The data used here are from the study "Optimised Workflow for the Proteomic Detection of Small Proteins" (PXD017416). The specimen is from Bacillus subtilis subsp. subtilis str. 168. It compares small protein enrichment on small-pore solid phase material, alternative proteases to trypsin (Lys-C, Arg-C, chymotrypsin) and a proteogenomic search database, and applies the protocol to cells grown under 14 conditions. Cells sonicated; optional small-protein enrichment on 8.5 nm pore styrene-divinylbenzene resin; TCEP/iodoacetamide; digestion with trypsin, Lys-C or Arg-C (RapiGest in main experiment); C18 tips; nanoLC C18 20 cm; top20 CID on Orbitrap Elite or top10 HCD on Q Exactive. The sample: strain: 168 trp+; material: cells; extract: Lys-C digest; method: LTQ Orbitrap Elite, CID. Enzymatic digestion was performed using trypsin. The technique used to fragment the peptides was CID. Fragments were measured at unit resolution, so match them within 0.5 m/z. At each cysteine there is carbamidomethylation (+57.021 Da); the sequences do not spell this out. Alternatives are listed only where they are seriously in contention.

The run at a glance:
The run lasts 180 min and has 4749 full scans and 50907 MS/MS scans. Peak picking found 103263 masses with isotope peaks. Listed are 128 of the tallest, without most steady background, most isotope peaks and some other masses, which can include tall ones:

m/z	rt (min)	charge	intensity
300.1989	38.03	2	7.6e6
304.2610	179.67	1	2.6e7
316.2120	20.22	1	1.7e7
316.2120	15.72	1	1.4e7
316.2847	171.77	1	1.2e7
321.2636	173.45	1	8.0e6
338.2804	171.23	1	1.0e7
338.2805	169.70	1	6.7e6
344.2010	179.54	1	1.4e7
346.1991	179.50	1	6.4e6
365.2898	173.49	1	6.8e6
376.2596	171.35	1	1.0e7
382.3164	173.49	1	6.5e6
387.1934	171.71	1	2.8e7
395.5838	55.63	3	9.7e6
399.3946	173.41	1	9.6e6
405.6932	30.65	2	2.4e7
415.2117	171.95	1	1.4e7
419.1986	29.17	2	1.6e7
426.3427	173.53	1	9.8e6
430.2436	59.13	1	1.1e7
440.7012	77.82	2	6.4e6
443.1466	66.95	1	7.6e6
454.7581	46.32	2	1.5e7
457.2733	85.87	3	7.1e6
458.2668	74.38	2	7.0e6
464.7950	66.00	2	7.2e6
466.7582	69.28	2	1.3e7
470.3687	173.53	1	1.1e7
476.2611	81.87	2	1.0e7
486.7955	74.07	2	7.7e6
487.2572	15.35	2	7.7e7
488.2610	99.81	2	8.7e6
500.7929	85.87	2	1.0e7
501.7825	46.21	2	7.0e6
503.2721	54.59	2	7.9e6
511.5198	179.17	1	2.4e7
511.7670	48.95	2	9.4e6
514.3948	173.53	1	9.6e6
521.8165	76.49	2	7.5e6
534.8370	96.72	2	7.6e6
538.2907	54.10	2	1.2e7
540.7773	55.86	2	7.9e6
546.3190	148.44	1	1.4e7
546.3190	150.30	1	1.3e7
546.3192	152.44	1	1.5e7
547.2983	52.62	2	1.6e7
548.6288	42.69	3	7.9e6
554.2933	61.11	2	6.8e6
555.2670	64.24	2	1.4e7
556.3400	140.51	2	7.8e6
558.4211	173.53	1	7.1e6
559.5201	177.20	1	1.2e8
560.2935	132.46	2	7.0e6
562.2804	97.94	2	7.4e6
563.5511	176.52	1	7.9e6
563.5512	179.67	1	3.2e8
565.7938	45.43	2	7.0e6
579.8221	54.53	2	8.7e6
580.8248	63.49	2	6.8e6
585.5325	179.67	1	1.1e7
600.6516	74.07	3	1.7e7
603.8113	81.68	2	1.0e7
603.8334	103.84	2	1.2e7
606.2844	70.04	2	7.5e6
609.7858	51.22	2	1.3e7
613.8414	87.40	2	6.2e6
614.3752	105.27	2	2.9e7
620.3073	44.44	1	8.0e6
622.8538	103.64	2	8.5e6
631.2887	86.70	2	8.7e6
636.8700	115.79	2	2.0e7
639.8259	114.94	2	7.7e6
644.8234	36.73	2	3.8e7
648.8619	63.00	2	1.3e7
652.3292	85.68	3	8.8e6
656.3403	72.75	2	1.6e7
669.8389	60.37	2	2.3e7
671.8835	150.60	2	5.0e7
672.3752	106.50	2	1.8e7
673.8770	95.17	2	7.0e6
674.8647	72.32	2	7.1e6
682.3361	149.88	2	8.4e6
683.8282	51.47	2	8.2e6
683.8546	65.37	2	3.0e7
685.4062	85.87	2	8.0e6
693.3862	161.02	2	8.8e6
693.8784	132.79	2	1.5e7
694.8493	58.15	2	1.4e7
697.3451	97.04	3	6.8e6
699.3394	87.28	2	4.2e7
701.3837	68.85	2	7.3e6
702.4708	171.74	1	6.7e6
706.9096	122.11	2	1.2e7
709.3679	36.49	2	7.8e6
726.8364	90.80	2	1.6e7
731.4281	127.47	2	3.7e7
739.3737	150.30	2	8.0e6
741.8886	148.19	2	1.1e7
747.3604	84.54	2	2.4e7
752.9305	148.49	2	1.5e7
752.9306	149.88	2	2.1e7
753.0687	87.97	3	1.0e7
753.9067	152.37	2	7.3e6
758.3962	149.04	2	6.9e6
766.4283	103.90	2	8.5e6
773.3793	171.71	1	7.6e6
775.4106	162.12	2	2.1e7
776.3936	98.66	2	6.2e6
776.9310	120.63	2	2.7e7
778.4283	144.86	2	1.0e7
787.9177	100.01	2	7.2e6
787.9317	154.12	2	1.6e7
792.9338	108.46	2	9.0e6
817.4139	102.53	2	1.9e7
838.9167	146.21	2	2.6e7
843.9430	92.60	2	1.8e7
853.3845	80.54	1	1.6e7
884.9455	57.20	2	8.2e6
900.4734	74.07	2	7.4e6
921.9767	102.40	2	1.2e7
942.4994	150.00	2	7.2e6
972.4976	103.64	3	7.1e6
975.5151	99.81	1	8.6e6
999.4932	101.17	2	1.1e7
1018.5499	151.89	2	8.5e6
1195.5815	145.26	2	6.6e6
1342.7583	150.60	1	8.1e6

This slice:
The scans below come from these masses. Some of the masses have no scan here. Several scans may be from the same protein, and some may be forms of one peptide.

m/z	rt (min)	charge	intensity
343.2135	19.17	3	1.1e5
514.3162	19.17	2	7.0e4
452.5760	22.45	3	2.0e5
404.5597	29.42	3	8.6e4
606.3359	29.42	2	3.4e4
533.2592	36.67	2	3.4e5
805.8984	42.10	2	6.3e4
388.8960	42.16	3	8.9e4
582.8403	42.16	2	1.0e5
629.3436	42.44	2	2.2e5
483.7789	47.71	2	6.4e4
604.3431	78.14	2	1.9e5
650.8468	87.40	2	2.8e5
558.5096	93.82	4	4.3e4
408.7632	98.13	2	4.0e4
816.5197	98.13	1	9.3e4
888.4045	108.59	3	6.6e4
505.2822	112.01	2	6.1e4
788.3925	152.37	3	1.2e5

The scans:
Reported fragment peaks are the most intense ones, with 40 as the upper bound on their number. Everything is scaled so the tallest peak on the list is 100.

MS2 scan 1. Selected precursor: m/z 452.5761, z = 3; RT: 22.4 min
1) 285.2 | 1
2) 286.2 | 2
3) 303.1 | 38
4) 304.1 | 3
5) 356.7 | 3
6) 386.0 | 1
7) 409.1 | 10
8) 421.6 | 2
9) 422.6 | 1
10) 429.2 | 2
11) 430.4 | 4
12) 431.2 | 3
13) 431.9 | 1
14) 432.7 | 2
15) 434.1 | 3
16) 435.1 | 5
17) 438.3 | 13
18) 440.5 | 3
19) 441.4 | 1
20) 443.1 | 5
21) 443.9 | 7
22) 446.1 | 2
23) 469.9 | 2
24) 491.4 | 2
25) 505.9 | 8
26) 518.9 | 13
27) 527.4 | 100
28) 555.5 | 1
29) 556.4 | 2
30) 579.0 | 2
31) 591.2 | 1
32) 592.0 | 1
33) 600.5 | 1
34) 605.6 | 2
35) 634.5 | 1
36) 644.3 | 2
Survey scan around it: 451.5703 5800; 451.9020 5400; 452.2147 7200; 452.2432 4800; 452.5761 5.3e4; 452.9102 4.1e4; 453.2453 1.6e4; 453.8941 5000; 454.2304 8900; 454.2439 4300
Best candidate: [Carbamyl]-RSVIGRPEDQR
Reliability: 0.75
Protein: Large ribosomal subunit protein uL30 (rpmD, P19947), if the peptide is right
Marked peaks: 527.4 = b(9)^2+; 303.1 = y(2); 356.7 = b(6)^2+; 469.9 = b(8)^2+; 644.3 = y(5)

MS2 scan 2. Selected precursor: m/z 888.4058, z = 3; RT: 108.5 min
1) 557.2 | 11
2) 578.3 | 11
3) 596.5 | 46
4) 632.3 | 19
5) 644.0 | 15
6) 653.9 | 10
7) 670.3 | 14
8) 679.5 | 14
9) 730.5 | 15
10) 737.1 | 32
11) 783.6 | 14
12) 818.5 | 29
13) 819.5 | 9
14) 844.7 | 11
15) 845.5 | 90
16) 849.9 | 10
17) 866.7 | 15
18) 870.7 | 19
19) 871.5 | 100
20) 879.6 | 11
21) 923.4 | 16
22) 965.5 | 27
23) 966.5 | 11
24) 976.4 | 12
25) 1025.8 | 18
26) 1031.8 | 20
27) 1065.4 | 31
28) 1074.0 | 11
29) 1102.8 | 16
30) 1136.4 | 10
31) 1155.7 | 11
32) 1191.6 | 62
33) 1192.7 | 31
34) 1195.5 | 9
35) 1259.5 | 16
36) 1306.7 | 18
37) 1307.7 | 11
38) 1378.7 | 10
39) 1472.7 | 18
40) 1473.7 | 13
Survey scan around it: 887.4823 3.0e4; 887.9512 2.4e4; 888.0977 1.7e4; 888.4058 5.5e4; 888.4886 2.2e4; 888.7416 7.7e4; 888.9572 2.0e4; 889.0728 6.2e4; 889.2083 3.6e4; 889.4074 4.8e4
Best candidate: EARIAELDEQMADPEFWNDQQK
Reliability: 0.99
Protein: Peptide chain release factor 2 (prfB, P28367)
Marked peaks: 845.5 = y(21)^3+; 1191.6 = y(9); 596.5 = y(9)^2+; 737.1 = b(13)^2+; 1192.7 = y(9) isotope; 818.5 = y(6); 965.5 = y(7); 632.3 = y(5); 1306.7 = y(10); 1472.7 = b(13); 923.4 = b(16)^2+; 644.0 = b(11)^2+; 783.6 = b(7); 670.3 = b(6) or b(12)-18^2+; 679.5 = b(12)^2+; 1473.7 = b(13) isotope; 1074.0 = b(18)^2+; 1155.7 = b(10); 966.5 = y(7) isotope; 1307.7 = y(10) isotope; 578.3 = b(10)^2+; 849.9 = b(15)^2+; 653.9 = y(10)^2+; 1195.5 = b(20)^2+; 819.5 = y(6) isotope

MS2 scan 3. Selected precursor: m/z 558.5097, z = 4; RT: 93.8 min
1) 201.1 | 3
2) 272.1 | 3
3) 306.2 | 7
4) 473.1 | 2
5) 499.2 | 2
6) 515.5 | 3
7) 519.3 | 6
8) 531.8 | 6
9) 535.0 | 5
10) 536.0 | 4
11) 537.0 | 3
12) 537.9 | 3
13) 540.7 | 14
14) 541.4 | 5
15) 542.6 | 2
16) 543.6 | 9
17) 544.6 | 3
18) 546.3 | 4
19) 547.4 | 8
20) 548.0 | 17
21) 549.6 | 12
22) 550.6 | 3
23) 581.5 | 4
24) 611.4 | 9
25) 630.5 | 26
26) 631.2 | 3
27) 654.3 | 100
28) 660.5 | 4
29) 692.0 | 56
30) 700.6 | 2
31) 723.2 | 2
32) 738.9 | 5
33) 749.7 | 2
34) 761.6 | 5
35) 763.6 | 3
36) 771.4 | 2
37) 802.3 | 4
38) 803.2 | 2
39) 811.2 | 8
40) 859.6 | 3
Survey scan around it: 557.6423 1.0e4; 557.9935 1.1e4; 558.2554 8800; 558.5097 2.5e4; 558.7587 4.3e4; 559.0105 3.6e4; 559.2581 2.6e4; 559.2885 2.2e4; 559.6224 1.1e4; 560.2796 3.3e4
Best candidate: [Carbamyl]-DIAFHSMCEHHLVPFYGK
Reliability: 0.70
Protein: GTP cyclohydrolase 1 (folE, P19465), if the peptide is right
Marked peaks: 654.3 = y(16)^3+; 692.0 = y(17)^3+; 630.5 = y(15)^3+; 549.6 = y(9)^2+; 611.4 = y(5); 811.2 = b(13)^2+; 859.6 = b(14)^2+; 272.1 = b(2)

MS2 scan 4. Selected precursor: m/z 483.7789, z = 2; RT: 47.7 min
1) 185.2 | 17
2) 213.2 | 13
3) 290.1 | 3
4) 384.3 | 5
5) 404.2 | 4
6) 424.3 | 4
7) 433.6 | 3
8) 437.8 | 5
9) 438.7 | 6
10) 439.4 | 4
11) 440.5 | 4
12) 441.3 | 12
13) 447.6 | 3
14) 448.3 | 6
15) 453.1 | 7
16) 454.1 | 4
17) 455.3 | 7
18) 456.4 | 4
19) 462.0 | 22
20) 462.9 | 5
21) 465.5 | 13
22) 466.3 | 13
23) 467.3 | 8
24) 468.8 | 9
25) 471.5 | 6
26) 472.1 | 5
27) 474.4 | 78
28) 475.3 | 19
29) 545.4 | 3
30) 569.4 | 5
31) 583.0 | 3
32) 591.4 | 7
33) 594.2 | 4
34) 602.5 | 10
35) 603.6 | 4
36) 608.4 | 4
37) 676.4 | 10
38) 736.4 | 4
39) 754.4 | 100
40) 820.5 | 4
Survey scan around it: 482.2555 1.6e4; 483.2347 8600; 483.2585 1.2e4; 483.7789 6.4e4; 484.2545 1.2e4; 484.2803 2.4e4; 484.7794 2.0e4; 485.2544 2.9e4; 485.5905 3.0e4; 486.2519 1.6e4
Best candidate: VIYTLTEK
Reliability: 0.90
Protein: HTH-type transcriptional regulator YodB (yodB, O34844)
Marked peaks: 754.4 = y(6); 474.4 = precursor-18^2+; 185.2 = a(2); 213.2 = b(2); 591.4 = y(5); 736.4 = y(6)-18; 820.5 = b(7)

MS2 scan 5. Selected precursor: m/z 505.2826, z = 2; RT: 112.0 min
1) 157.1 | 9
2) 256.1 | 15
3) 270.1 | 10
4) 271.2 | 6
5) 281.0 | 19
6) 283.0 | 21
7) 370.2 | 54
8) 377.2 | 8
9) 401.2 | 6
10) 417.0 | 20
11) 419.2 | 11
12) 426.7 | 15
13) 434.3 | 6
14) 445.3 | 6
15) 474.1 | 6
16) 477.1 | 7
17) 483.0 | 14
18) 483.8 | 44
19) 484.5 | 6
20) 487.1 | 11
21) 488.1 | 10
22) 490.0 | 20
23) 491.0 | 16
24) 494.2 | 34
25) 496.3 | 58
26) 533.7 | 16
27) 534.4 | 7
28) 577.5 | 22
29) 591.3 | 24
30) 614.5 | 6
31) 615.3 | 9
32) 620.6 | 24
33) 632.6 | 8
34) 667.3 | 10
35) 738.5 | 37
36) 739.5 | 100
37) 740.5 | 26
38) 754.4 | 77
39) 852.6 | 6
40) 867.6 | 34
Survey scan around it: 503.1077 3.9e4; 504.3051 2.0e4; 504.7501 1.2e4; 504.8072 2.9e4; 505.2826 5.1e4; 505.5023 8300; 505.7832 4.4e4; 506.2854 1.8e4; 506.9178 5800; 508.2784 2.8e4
Against scan 4, this peptide measures about 43.01 Da heavier. Recurring here: scan 4's y(5) and y(6). Shifted by that mass: that scan's b(2) to 256.1.
Best candidate: [Carbamyl]-VIYTLTEK
Reliability: 0.70
Protein: HTH-type transcriptional regulator YodB (yodB, O34844), if the peptide is right
Marked peaks: 754.4 = y(6); 496.3 = precursor-18^2+; 867.6 = y(7); 591.3 = y(5); 256.1 = b(2); 419.2 = b(3); 615.3 = b(5)-18; 377.2 = y(3); 401.2 = b(3)-18; 434.3 = y(7)^2+

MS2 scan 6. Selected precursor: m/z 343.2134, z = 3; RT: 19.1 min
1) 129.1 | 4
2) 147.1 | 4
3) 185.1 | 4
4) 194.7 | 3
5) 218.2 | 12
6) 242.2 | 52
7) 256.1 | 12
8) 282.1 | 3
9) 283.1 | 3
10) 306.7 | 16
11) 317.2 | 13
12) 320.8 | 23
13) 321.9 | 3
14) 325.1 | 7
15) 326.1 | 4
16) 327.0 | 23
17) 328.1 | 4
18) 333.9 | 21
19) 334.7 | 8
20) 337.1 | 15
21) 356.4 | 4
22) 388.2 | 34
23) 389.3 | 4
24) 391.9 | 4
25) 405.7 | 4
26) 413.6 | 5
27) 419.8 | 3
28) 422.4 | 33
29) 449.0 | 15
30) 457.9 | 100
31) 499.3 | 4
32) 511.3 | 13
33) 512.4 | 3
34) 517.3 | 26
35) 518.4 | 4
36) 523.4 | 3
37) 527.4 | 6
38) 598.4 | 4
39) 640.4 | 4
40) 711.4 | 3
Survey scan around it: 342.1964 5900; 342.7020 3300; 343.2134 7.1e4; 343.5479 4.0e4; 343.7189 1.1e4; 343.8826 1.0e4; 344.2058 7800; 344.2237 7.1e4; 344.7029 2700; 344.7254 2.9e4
Best candidate: LARAVEAVAK
Reliability: 0.99
Protein: GTP cyclohydrolase 1 (folE, P19465)
Marked peaks: 457.9 = y(9)^2+; 388.2 = y(4); 422.4 = y(8)^2+; 517.3 = y(5); 320.8 = b(6)^2+; 449.0 = y(9)-18^2+; 337.1 = precursor-18^3+; 511.3 = b(5); 317.2 = y(3); 256.1 = b(5)^2+; 218.2 = y(2); 640.4 = b(6); 185.1 = b(2); 518.4 = y(5) isotope; 389.3 = y(4) isotope; 147.1 = y(1); 405.7 = b(8)^2+; 129.1 = y(1)-18; 499.3 = y(5)-18; 356.4 = b(7)^2+; 512.4 = b(5) isotope; 711.4 = b(7); 194.7 = y(4)^2+

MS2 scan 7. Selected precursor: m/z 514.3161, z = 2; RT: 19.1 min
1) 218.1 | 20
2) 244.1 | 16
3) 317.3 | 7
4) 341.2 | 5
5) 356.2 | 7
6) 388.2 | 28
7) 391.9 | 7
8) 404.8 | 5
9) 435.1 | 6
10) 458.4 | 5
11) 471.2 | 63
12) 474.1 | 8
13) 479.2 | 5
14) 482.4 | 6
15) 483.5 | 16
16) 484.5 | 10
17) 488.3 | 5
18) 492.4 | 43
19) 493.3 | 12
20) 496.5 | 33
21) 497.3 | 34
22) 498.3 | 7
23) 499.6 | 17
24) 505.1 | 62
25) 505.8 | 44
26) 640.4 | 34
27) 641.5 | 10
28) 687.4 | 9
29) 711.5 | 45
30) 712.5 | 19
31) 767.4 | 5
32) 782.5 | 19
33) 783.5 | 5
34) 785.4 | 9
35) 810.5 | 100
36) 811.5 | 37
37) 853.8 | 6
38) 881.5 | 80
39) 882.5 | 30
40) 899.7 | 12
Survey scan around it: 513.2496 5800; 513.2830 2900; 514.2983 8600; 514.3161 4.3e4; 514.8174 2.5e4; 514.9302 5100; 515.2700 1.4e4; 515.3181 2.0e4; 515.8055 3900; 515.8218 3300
The same neutral mass as scan 6, at another charge and at about the same time. Recurring here: scan 6's b(6), b(7), b(7)^2+, y(2), y(3) and y(4).
Best candidate: LARAVEAVAK
Reliability: 0.99
Protein: GTP cyclohydrolase 1 (folE, P19465)
Marked peaks: 810.5 = b(8); 881.5 = b(9); 505.1 = precursor-18^2+; 711.5 = b(7); 811.5 = b(8) isotope; 640.4 = b(6); 882.5 = b(9) isotope; 388.2 = y(4); 218.1 = y(2); 712.5 = b(7) isotope; 782.5 = a(8); 641.5 = b(6) isotope; 687.4 = y(7); 317.3 = y(3); 356.2 = b(7)^2+; 341.2 = b(3)

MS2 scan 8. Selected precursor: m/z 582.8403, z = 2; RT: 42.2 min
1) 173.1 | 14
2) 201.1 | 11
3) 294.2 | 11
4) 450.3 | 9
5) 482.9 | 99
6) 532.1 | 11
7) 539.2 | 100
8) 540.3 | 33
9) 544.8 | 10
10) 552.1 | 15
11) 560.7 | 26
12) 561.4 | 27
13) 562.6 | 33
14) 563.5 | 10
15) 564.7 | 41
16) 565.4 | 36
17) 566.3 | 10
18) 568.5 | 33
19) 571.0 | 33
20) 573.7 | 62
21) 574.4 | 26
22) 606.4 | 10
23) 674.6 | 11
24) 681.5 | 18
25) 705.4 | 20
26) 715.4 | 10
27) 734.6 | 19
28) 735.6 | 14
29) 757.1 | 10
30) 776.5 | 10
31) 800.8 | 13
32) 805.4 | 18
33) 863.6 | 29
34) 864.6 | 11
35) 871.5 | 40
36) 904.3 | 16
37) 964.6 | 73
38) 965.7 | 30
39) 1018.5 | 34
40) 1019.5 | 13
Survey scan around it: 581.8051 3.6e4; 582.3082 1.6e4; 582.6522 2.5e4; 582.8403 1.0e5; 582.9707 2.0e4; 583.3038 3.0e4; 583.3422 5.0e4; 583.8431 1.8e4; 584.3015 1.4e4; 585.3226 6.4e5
Best candidate: TVTSAVRGVFK
Reliability: 0.99
Protein: GTP cyclohydrolase 1 (folE, P19465)
Marked peaks: 482.9 = y(9)^2+; 964.6 = y(9); 573.7 = precursor-18^2+; 871.5 = b(9); 1018.5 = b(10); 965.7 = y(9) isotope; 863.6 = y(8); 705.4 = y(6); 173.1 = a(2); 1019.5 = b(10) isotope; 201.1 = b(2); 864.6 = y(8) isotope; 294.2 = y(2); 715.4 = b(7); 776.5 = y(7); 606.4 = y(5); 450.3 = y(4)

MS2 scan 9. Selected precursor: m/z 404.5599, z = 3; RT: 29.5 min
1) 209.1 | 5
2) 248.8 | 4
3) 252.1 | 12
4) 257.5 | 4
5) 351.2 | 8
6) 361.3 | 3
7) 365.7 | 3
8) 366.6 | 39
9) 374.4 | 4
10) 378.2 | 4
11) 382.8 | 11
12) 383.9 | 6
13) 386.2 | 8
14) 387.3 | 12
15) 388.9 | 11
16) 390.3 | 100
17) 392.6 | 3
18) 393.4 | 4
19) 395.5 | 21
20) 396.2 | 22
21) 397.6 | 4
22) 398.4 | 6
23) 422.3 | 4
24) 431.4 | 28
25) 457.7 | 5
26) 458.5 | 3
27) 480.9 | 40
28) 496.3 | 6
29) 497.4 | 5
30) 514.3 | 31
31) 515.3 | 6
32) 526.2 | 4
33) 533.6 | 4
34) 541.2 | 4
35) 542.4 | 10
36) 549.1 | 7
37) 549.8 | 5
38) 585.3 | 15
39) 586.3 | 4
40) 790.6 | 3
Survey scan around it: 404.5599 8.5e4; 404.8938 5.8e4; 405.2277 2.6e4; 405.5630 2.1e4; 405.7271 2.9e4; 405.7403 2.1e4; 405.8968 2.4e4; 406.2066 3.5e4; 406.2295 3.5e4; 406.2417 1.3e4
Best candidate: [Carbamyl]-AHVAYIPRGGK
Reliability: 0.85
Protein: GTP cyclohydrolase 1 (folE, P19465)
Marked peaks: 480.9 = y(9)^2+; 366.6 = y(10)^3+; 514.3 = y(5); 431.4 = y(8)^2+; 396.2 = y(7)^2+; 585.3 = b(5); 252.1 = b(2); 351.2 = b(3); 515.3 = y(5) isotope; 398.4 = b(7)^2+; 586.3 = b(5) isotope; 422.3 = b(4); 790.6 = y(7)

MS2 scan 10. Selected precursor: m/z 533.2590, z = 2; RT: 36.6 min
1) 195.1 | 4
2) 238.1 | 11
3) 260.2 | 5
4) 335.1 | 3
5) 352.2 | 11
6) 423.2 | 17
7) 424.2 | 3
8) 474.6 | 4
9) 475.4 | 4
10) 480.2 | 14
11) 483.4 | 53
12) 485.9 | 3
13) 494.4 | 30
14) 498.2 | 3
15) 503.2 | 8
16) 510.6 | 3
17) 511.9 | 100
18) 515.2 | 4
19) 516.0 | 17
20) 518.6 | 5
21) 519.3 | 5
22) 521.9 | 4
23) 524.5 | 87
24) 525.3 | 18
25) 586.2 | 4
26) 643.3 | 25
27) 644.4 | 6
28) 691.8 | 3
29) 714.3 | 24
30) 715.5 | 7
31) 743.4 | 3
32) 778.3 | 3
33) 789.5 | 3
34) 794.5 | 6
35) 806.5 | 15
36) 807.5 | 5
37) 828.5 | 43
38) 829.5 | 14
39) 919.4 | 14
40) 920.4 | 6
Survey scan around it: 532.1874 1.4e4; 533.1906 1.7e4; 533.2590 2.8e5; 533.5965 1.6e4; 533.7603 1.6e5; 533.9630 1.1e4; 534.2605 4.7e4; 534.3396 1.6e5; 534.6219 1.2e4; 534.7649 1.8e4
Best candidate: [Carbamyl]-GHNAYGYLK
Reliability: 0.85
Protein: Peptide chain release factor 2 (prfB, P28367)
Marked peaks: 524.5 = precursor-18^2+; 483.4 = y(8)^2+; 828.5 = y(7); 643.3 = y(5) or b(6); 714.3 = y(6); 423.2 = b(4) or y(3); 806.5 = b(7); 829.5 = y(7) isotope; 480.2 = y(4); 919.4 = b(8); 238.1 = b(2); 352.2 = b(3); 715.5 = y(6) isotope; 920.4 = b(8) isotope; 260.2 = y(2); 807.5 = b(7) isotope; 586.2 = b(5); 778.3 = a(7); 335.1 = b(3)-17

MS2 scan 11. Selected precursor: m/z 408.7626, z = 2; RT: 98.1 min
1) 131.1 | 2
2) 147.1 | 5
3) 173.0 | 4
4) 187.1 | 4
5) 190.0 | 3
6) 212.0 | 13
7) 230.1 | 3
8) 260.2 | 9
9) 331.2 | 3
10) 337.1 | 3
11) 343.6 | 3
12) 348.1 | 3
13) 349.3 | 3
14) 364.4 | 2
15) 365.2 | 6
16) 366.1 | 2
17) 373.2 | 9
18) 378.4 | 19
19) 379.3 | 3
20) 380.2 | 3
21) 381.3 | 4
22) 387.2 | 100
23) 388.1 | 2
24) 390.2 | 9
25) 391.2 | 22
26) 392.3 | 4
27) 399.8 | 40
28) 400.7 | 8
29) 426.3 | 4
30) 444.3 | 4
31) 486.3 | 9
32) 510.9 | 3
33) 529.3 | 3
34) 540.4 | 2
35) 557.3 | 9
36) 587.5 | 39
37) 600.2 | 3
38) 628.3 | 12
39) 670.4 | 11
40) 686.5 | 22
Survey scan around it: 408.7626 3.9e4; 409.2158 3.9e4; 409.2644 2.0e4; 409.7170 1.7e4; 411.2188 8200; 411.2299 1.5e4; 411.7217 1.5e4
Best candidate: [Carbamyl]-SVTLLIK
Reliability: 0.85
Protein: Peptide chain release factor 2 (prfB, P28367)
Marked peaks: 399.8 = precursor-18^2+; 587.5 = y(5); 686.5 = y(6); 212.0 = b(2)-18; 670.4 = b(6); 557.3 = b(5); 373.2 = y(3); 260.2 = y(2); 486.3 = y(4); 147.1 = y(1); 444.3 = b(4); 426.3 = b(4)-18; 230.1 = b(2); 529.3 = a(5); 331.2 = b(3); 131.1 = b(1)

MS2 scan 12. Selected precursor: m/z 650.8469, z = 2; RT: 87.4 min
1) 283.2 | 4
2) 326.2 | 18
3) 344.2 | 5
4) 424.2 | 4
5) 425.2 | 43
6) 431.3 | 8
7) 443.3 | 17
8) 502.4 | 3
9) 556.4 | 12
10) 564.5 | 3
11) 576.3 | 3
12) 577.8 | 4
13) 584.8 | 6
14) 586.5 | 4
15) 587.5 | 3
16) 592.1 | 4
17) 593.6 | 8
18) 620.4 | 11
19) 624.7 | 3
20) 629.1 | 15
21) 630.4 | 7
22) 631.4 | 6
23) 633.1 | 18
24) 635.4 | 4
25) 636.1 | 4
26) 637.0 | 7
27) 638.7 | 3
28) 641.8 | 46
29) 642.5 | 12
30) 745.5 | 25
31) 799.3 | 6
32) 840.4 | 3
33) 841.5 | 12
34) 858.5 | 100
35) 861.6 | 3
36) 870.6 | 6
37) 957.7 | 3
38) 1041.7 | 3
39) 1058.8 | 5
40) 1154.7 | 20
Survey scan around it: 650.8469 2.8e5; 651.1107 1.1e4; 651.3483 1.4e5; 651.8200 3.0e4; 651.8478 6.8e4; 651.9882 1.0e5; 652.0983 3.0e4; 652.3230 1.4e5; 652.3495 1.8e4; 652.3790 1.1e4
Best candidate: [Carbamyl]-AQTVINEANGLK
Reliability: 0.90
Protein: Peptide chain release factor 2 (prfB, P28367)
Marked peaks: 858.5 = y(8); 641.8 = precursor-18^2+; 425.2 = b(4)-18; 745.5 = y(7); 1154.7 = b(11); 326.2 = b(3)-18; 443.3 = b(4); 841.5 = y(8)-17; 556.4 = b(5); 431.3 = y(4); 870.6 = b(8); 344.2 = b(3); 1058.8 = y(10); 957.7 = y(9); 502.4 = y(5)

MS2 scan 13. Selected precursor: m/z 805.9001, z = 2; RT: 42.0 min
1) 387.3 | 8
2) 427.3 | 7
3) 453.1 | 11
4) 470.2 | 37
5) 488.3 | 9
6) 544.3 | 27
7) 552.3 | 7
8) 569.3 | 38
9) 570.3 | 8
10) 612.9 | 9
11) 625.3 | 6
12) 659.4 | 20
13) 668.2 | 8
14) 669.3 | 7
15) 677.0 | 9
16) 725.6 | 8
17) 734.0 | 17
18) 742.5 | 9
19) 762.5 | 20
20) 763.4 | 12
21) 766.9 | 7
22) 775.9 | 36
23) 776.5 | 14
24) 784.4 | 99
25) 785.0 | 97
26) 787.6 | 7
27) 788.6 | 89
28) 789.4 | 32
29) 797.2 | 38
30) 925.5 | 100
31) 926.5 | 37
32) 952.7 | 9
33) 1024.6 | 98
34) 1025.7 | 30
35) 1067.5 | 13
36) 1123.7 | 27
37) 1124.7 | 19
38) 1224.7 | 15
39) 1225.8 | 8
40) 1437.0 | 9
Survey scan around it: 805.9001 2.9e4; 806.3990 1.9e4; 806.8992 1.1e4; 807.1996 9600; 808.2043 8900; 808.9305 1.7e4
Best candidate: [Carbamyl]-TNQTVVHEDNAAIR
Reliability: 0.85
Protein: Large ribosomal subunit protein uL30 (rpmD, P19947)
Marked peaks: 925.5 = y(8); 1024.6 = y(9); 788.6 = y(7); 569.3 = b(5)-18; 797.2 = precursor-18^2+; 926.5 = y(8) isotope; 789.4 = y(7) isotope; 1025.7 = y(9) isotope; 544.3 = y(5); 1123.7 = y(10); 659.4 = y(6); 1124.7 = y(10) isotope; 734.0 = y(13)^2+; 1224.7 = y(11); 1067.5 = b(9); 612.9 = y(11)^2+; 488.3 = b(4); 677.0 = y(12)^2+; 952.7 = b(8); 1225.8 = y(11) isotope; 387.3 = b(3)

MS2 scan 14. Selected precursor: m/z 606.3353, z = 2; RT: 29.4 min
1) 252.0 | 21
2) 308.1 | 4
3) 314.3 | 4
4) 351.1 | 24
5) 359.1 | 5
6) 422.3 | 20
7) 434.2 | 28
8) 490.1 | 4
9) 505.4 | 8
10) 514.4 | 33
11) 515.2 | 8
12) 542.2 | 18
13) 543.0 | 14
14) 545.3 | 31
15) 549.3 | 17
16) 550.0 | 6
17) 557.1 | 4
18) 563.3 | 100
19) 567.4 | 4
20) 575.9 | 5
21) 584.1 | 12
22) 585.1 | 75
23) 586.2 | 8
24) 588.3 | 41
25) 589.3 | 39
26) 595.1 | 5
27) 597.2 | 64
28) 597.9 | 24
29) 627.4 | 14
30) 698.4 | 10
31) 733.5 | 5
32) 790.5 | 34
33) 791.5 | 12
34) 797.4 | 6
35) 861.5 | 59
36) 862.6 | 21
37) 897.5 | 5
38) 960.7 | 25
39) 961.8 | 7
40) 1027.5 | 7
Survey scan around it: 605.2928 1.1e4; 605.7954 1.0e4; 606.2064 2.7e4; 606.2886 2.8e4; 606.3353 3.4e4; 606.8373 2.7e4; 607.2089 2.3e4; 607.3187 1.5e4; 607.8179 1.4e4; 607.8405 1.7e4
The same neutral mass as scan 9, at another charge and at about the same time. Shared peaks include scan 9's b(2), b(3), b(4), y(5) and y(7).
Best candidate: [Carbamyl]-AHVAYIPRGGK
Reliability: 0.85
Protein: GTP cyclohydrolase 1 (folE, P19465)
Marked peaks: 597.2 = precursor-18^2+; 861.5 = y(8); 790.5 = y(7); 514.4 = y(5); 960.7 = y(9); 351.1 = b(3); 252.0 = b(2); 862.6 = y(8) isotope; 422.3 = b(4); 549.3 = y(10)^2+; 627.4 = y(6); 791.5 = y(7) isotope; 698.4 = b(6); 515.2 = y(5) isotope; 961.8 = y(9) isotope; 314.3 = y(6)^2+; 567.4 = b(5)-18

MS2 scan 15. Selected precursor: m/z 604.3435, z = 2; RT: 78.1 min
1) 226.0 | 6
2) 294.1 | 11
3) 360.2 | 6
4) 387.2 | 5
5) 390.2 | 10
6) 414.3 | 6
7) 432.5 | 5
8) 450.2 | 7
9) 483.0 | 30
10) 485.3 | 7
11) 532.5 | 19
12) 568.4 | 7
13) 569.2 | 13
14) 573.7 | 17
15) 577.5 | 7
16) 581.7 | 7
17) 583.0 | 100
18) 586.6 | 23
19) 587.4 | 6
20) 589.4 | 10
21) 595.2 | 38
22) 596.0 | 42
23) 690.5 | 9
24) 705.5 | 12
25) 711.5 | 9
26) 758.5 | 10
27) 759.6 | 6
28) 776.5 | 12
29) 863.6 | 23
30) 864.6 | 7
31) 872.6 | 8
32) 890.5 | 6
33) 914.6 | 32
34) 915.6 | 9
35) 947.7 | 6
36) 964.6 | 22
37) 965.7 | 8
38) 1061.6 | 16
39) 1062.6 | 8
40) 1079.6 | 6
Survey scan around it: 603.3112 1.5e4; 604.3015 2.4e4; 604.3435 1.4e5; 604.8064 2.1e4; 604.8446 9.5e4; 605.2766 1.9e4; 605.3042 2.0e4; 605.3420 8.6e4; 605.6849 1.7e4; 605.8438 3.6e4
Against scan 8, this peptide measures about 43.01 Da heavier. The peaks in common include scan 8's y(2), y(4), y(6), y(7), y(8), y(9) and y(9)^2+. Shifted by that mass: that scan's b(7) to 758.5, b(9) to 914.6, b(10) to 1061.6.
Best candidate: [Carbamyl]-TVTSAVRGVFK
Reliability: 0.85
Protein: GTP cyclohydrolase 1 (folE, P19465)
Marked peaks: 595.2 = precursor-18^2+; 914.6 = b(9); 483.0 = y(9)^2+; 863.6 = y(8); 964.6 = y(9); 532.5 = y(10)^2+; 1061.6 = b(10); 705.5 = y(6); 776.5 = y(7); 294.1 = y(2); 589.4 = y(5)-17; 758.5 = b(7); 915.6 = b(9) isotope; 965.7 = y(9) isotope; 1062.6 = b(10) isotope; 485.3 = b(5)-18; 450.2 = y(4); 864.6 = y(8) isotope; 947.7 = y(9)-17; 414.3 = b(4)-18

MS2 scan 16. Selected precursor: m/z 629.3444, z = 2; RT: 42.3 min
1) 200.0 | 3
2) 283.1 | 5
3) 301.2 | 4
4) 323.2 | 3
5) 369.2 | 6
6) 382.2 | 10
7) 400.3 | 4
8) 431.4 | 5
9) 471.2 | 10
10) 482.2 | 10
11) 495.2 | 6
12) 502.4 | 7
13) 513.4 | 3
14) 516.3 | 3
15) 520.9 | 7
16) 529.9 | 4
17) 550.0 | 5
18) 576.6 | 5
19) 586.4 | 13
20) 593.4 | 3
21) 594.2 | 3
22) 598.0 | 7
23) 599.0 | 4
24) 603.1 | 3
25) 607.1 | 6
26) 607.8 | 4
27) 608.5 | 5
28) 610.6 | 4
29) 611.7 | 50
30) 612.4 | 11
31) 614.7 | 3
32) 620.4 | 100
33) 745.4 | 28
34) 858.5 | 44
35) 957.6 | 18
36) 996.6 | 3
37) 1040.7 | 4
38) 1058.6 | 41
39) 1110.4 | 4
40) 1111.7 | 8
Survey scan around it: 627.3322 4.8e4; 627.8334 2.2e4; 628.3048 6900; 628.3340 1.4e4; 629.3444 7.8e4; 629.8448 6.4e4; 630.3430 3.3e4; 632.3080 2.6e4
Compared with scan 12, this peptide measures about 43.01 Da lighter. Recurring here: scan 12's y(4), y(5), y(7), y(8), y(9) and y(10). Moved by the same mass: scan 12's b(3) to 301.2, b(4) to 400.3, b(5) to 513.4, b(11) to 1111.7.
Best candidate: AQTVINEANGLK
Reliability: 0.99
Protein: Peptide chain release factor 2 (prfB, P28367)
Marked peaks: 620.4 = precursor-18^2+; 858.5 = y(8); 1058.6 = y(10); 745.4 = y(7); 957.6 = y(9); 382.2 = b(4)-18; 1111.7 = b(11); 520.9 = y(10)-18^2+; 502.4 = y(5); 495.2 = b(5)-18; 283.1 = b(3)-18; 431.4 = y(4); 1040.7 = y(10)-18; 400.3 = b(4); 529.9 = y(10)^2+; 301.2 = b(3); 513.4 = b(5); 200.0 = b(2)

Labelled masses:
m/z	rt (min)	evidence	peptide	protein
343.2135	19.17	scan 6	LARAVEAVAK	folE
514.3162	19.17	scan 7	LARAVEAVAK	folE
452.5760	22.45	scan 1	[Carbamyl]-RSVIGRPEDQR (uncertain)	rpmD, if the peptide is right
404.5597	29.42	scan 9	[Carbamyl]-AHVAYIPRGGK	folE
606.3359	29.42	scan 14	[Carbamyl]-AHVAYIPRGGK	folE
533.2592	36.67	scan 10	[Carbamyl]-GHNAYGYLK	prfB
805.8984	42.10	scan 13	[Carbamyl]-TNQTVVHEDNAAIR	rpmD
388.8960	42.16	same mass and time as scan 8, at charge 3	TVTSAVRGVFK	folE
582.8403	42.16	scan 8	TVTSAVRGVFK	folE
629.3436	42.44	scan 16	AQTVINEANGLK	prfB
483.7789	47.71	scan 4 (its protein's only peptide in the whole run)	VIYTLTEK	yodB (rests on one peptide)
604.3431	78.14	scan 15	[Carbamyl]-TVTSAVRGVFK	folE
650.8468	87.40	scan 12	[Carbamyl]-AQTVINEANGLK	prfB
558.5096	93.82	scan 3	[Carbamyl]-DIAFHSMCEHHLVPFYGK (uncertain)	folE, if the peptide is right
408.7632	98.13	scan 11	[Carbamyl]-SVTLLIK	prfB
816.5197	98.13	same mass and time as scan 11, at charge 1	[Carbamyl]-SVTLLIK	prfB
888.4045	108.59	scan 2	EARIAELDEQMADPEFWNDQQK	prfB
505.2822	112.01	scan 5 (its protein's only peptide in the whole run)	[Carbamyl]-VIYTLTEK (uncertain)	yodB, if the peptide is right (rests on one peptide)
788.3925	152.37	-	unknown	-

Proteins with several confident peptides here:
- Scans 2, 10, 11, 12 and 16: 4 peptides of Peptide chain release factor 2 (prfB, P28367). These scans cover residues 30-63 and 177-192 of its 366 residues.
- Scans 6, 7, 8, 9, 14 and 15: 3 peptides of GTP cyclohydrolase 1 (folE, P19465). These scans cover residues 89-99, 106-115 and 163-173 of its 190 residues. Scan 3 may belong here too.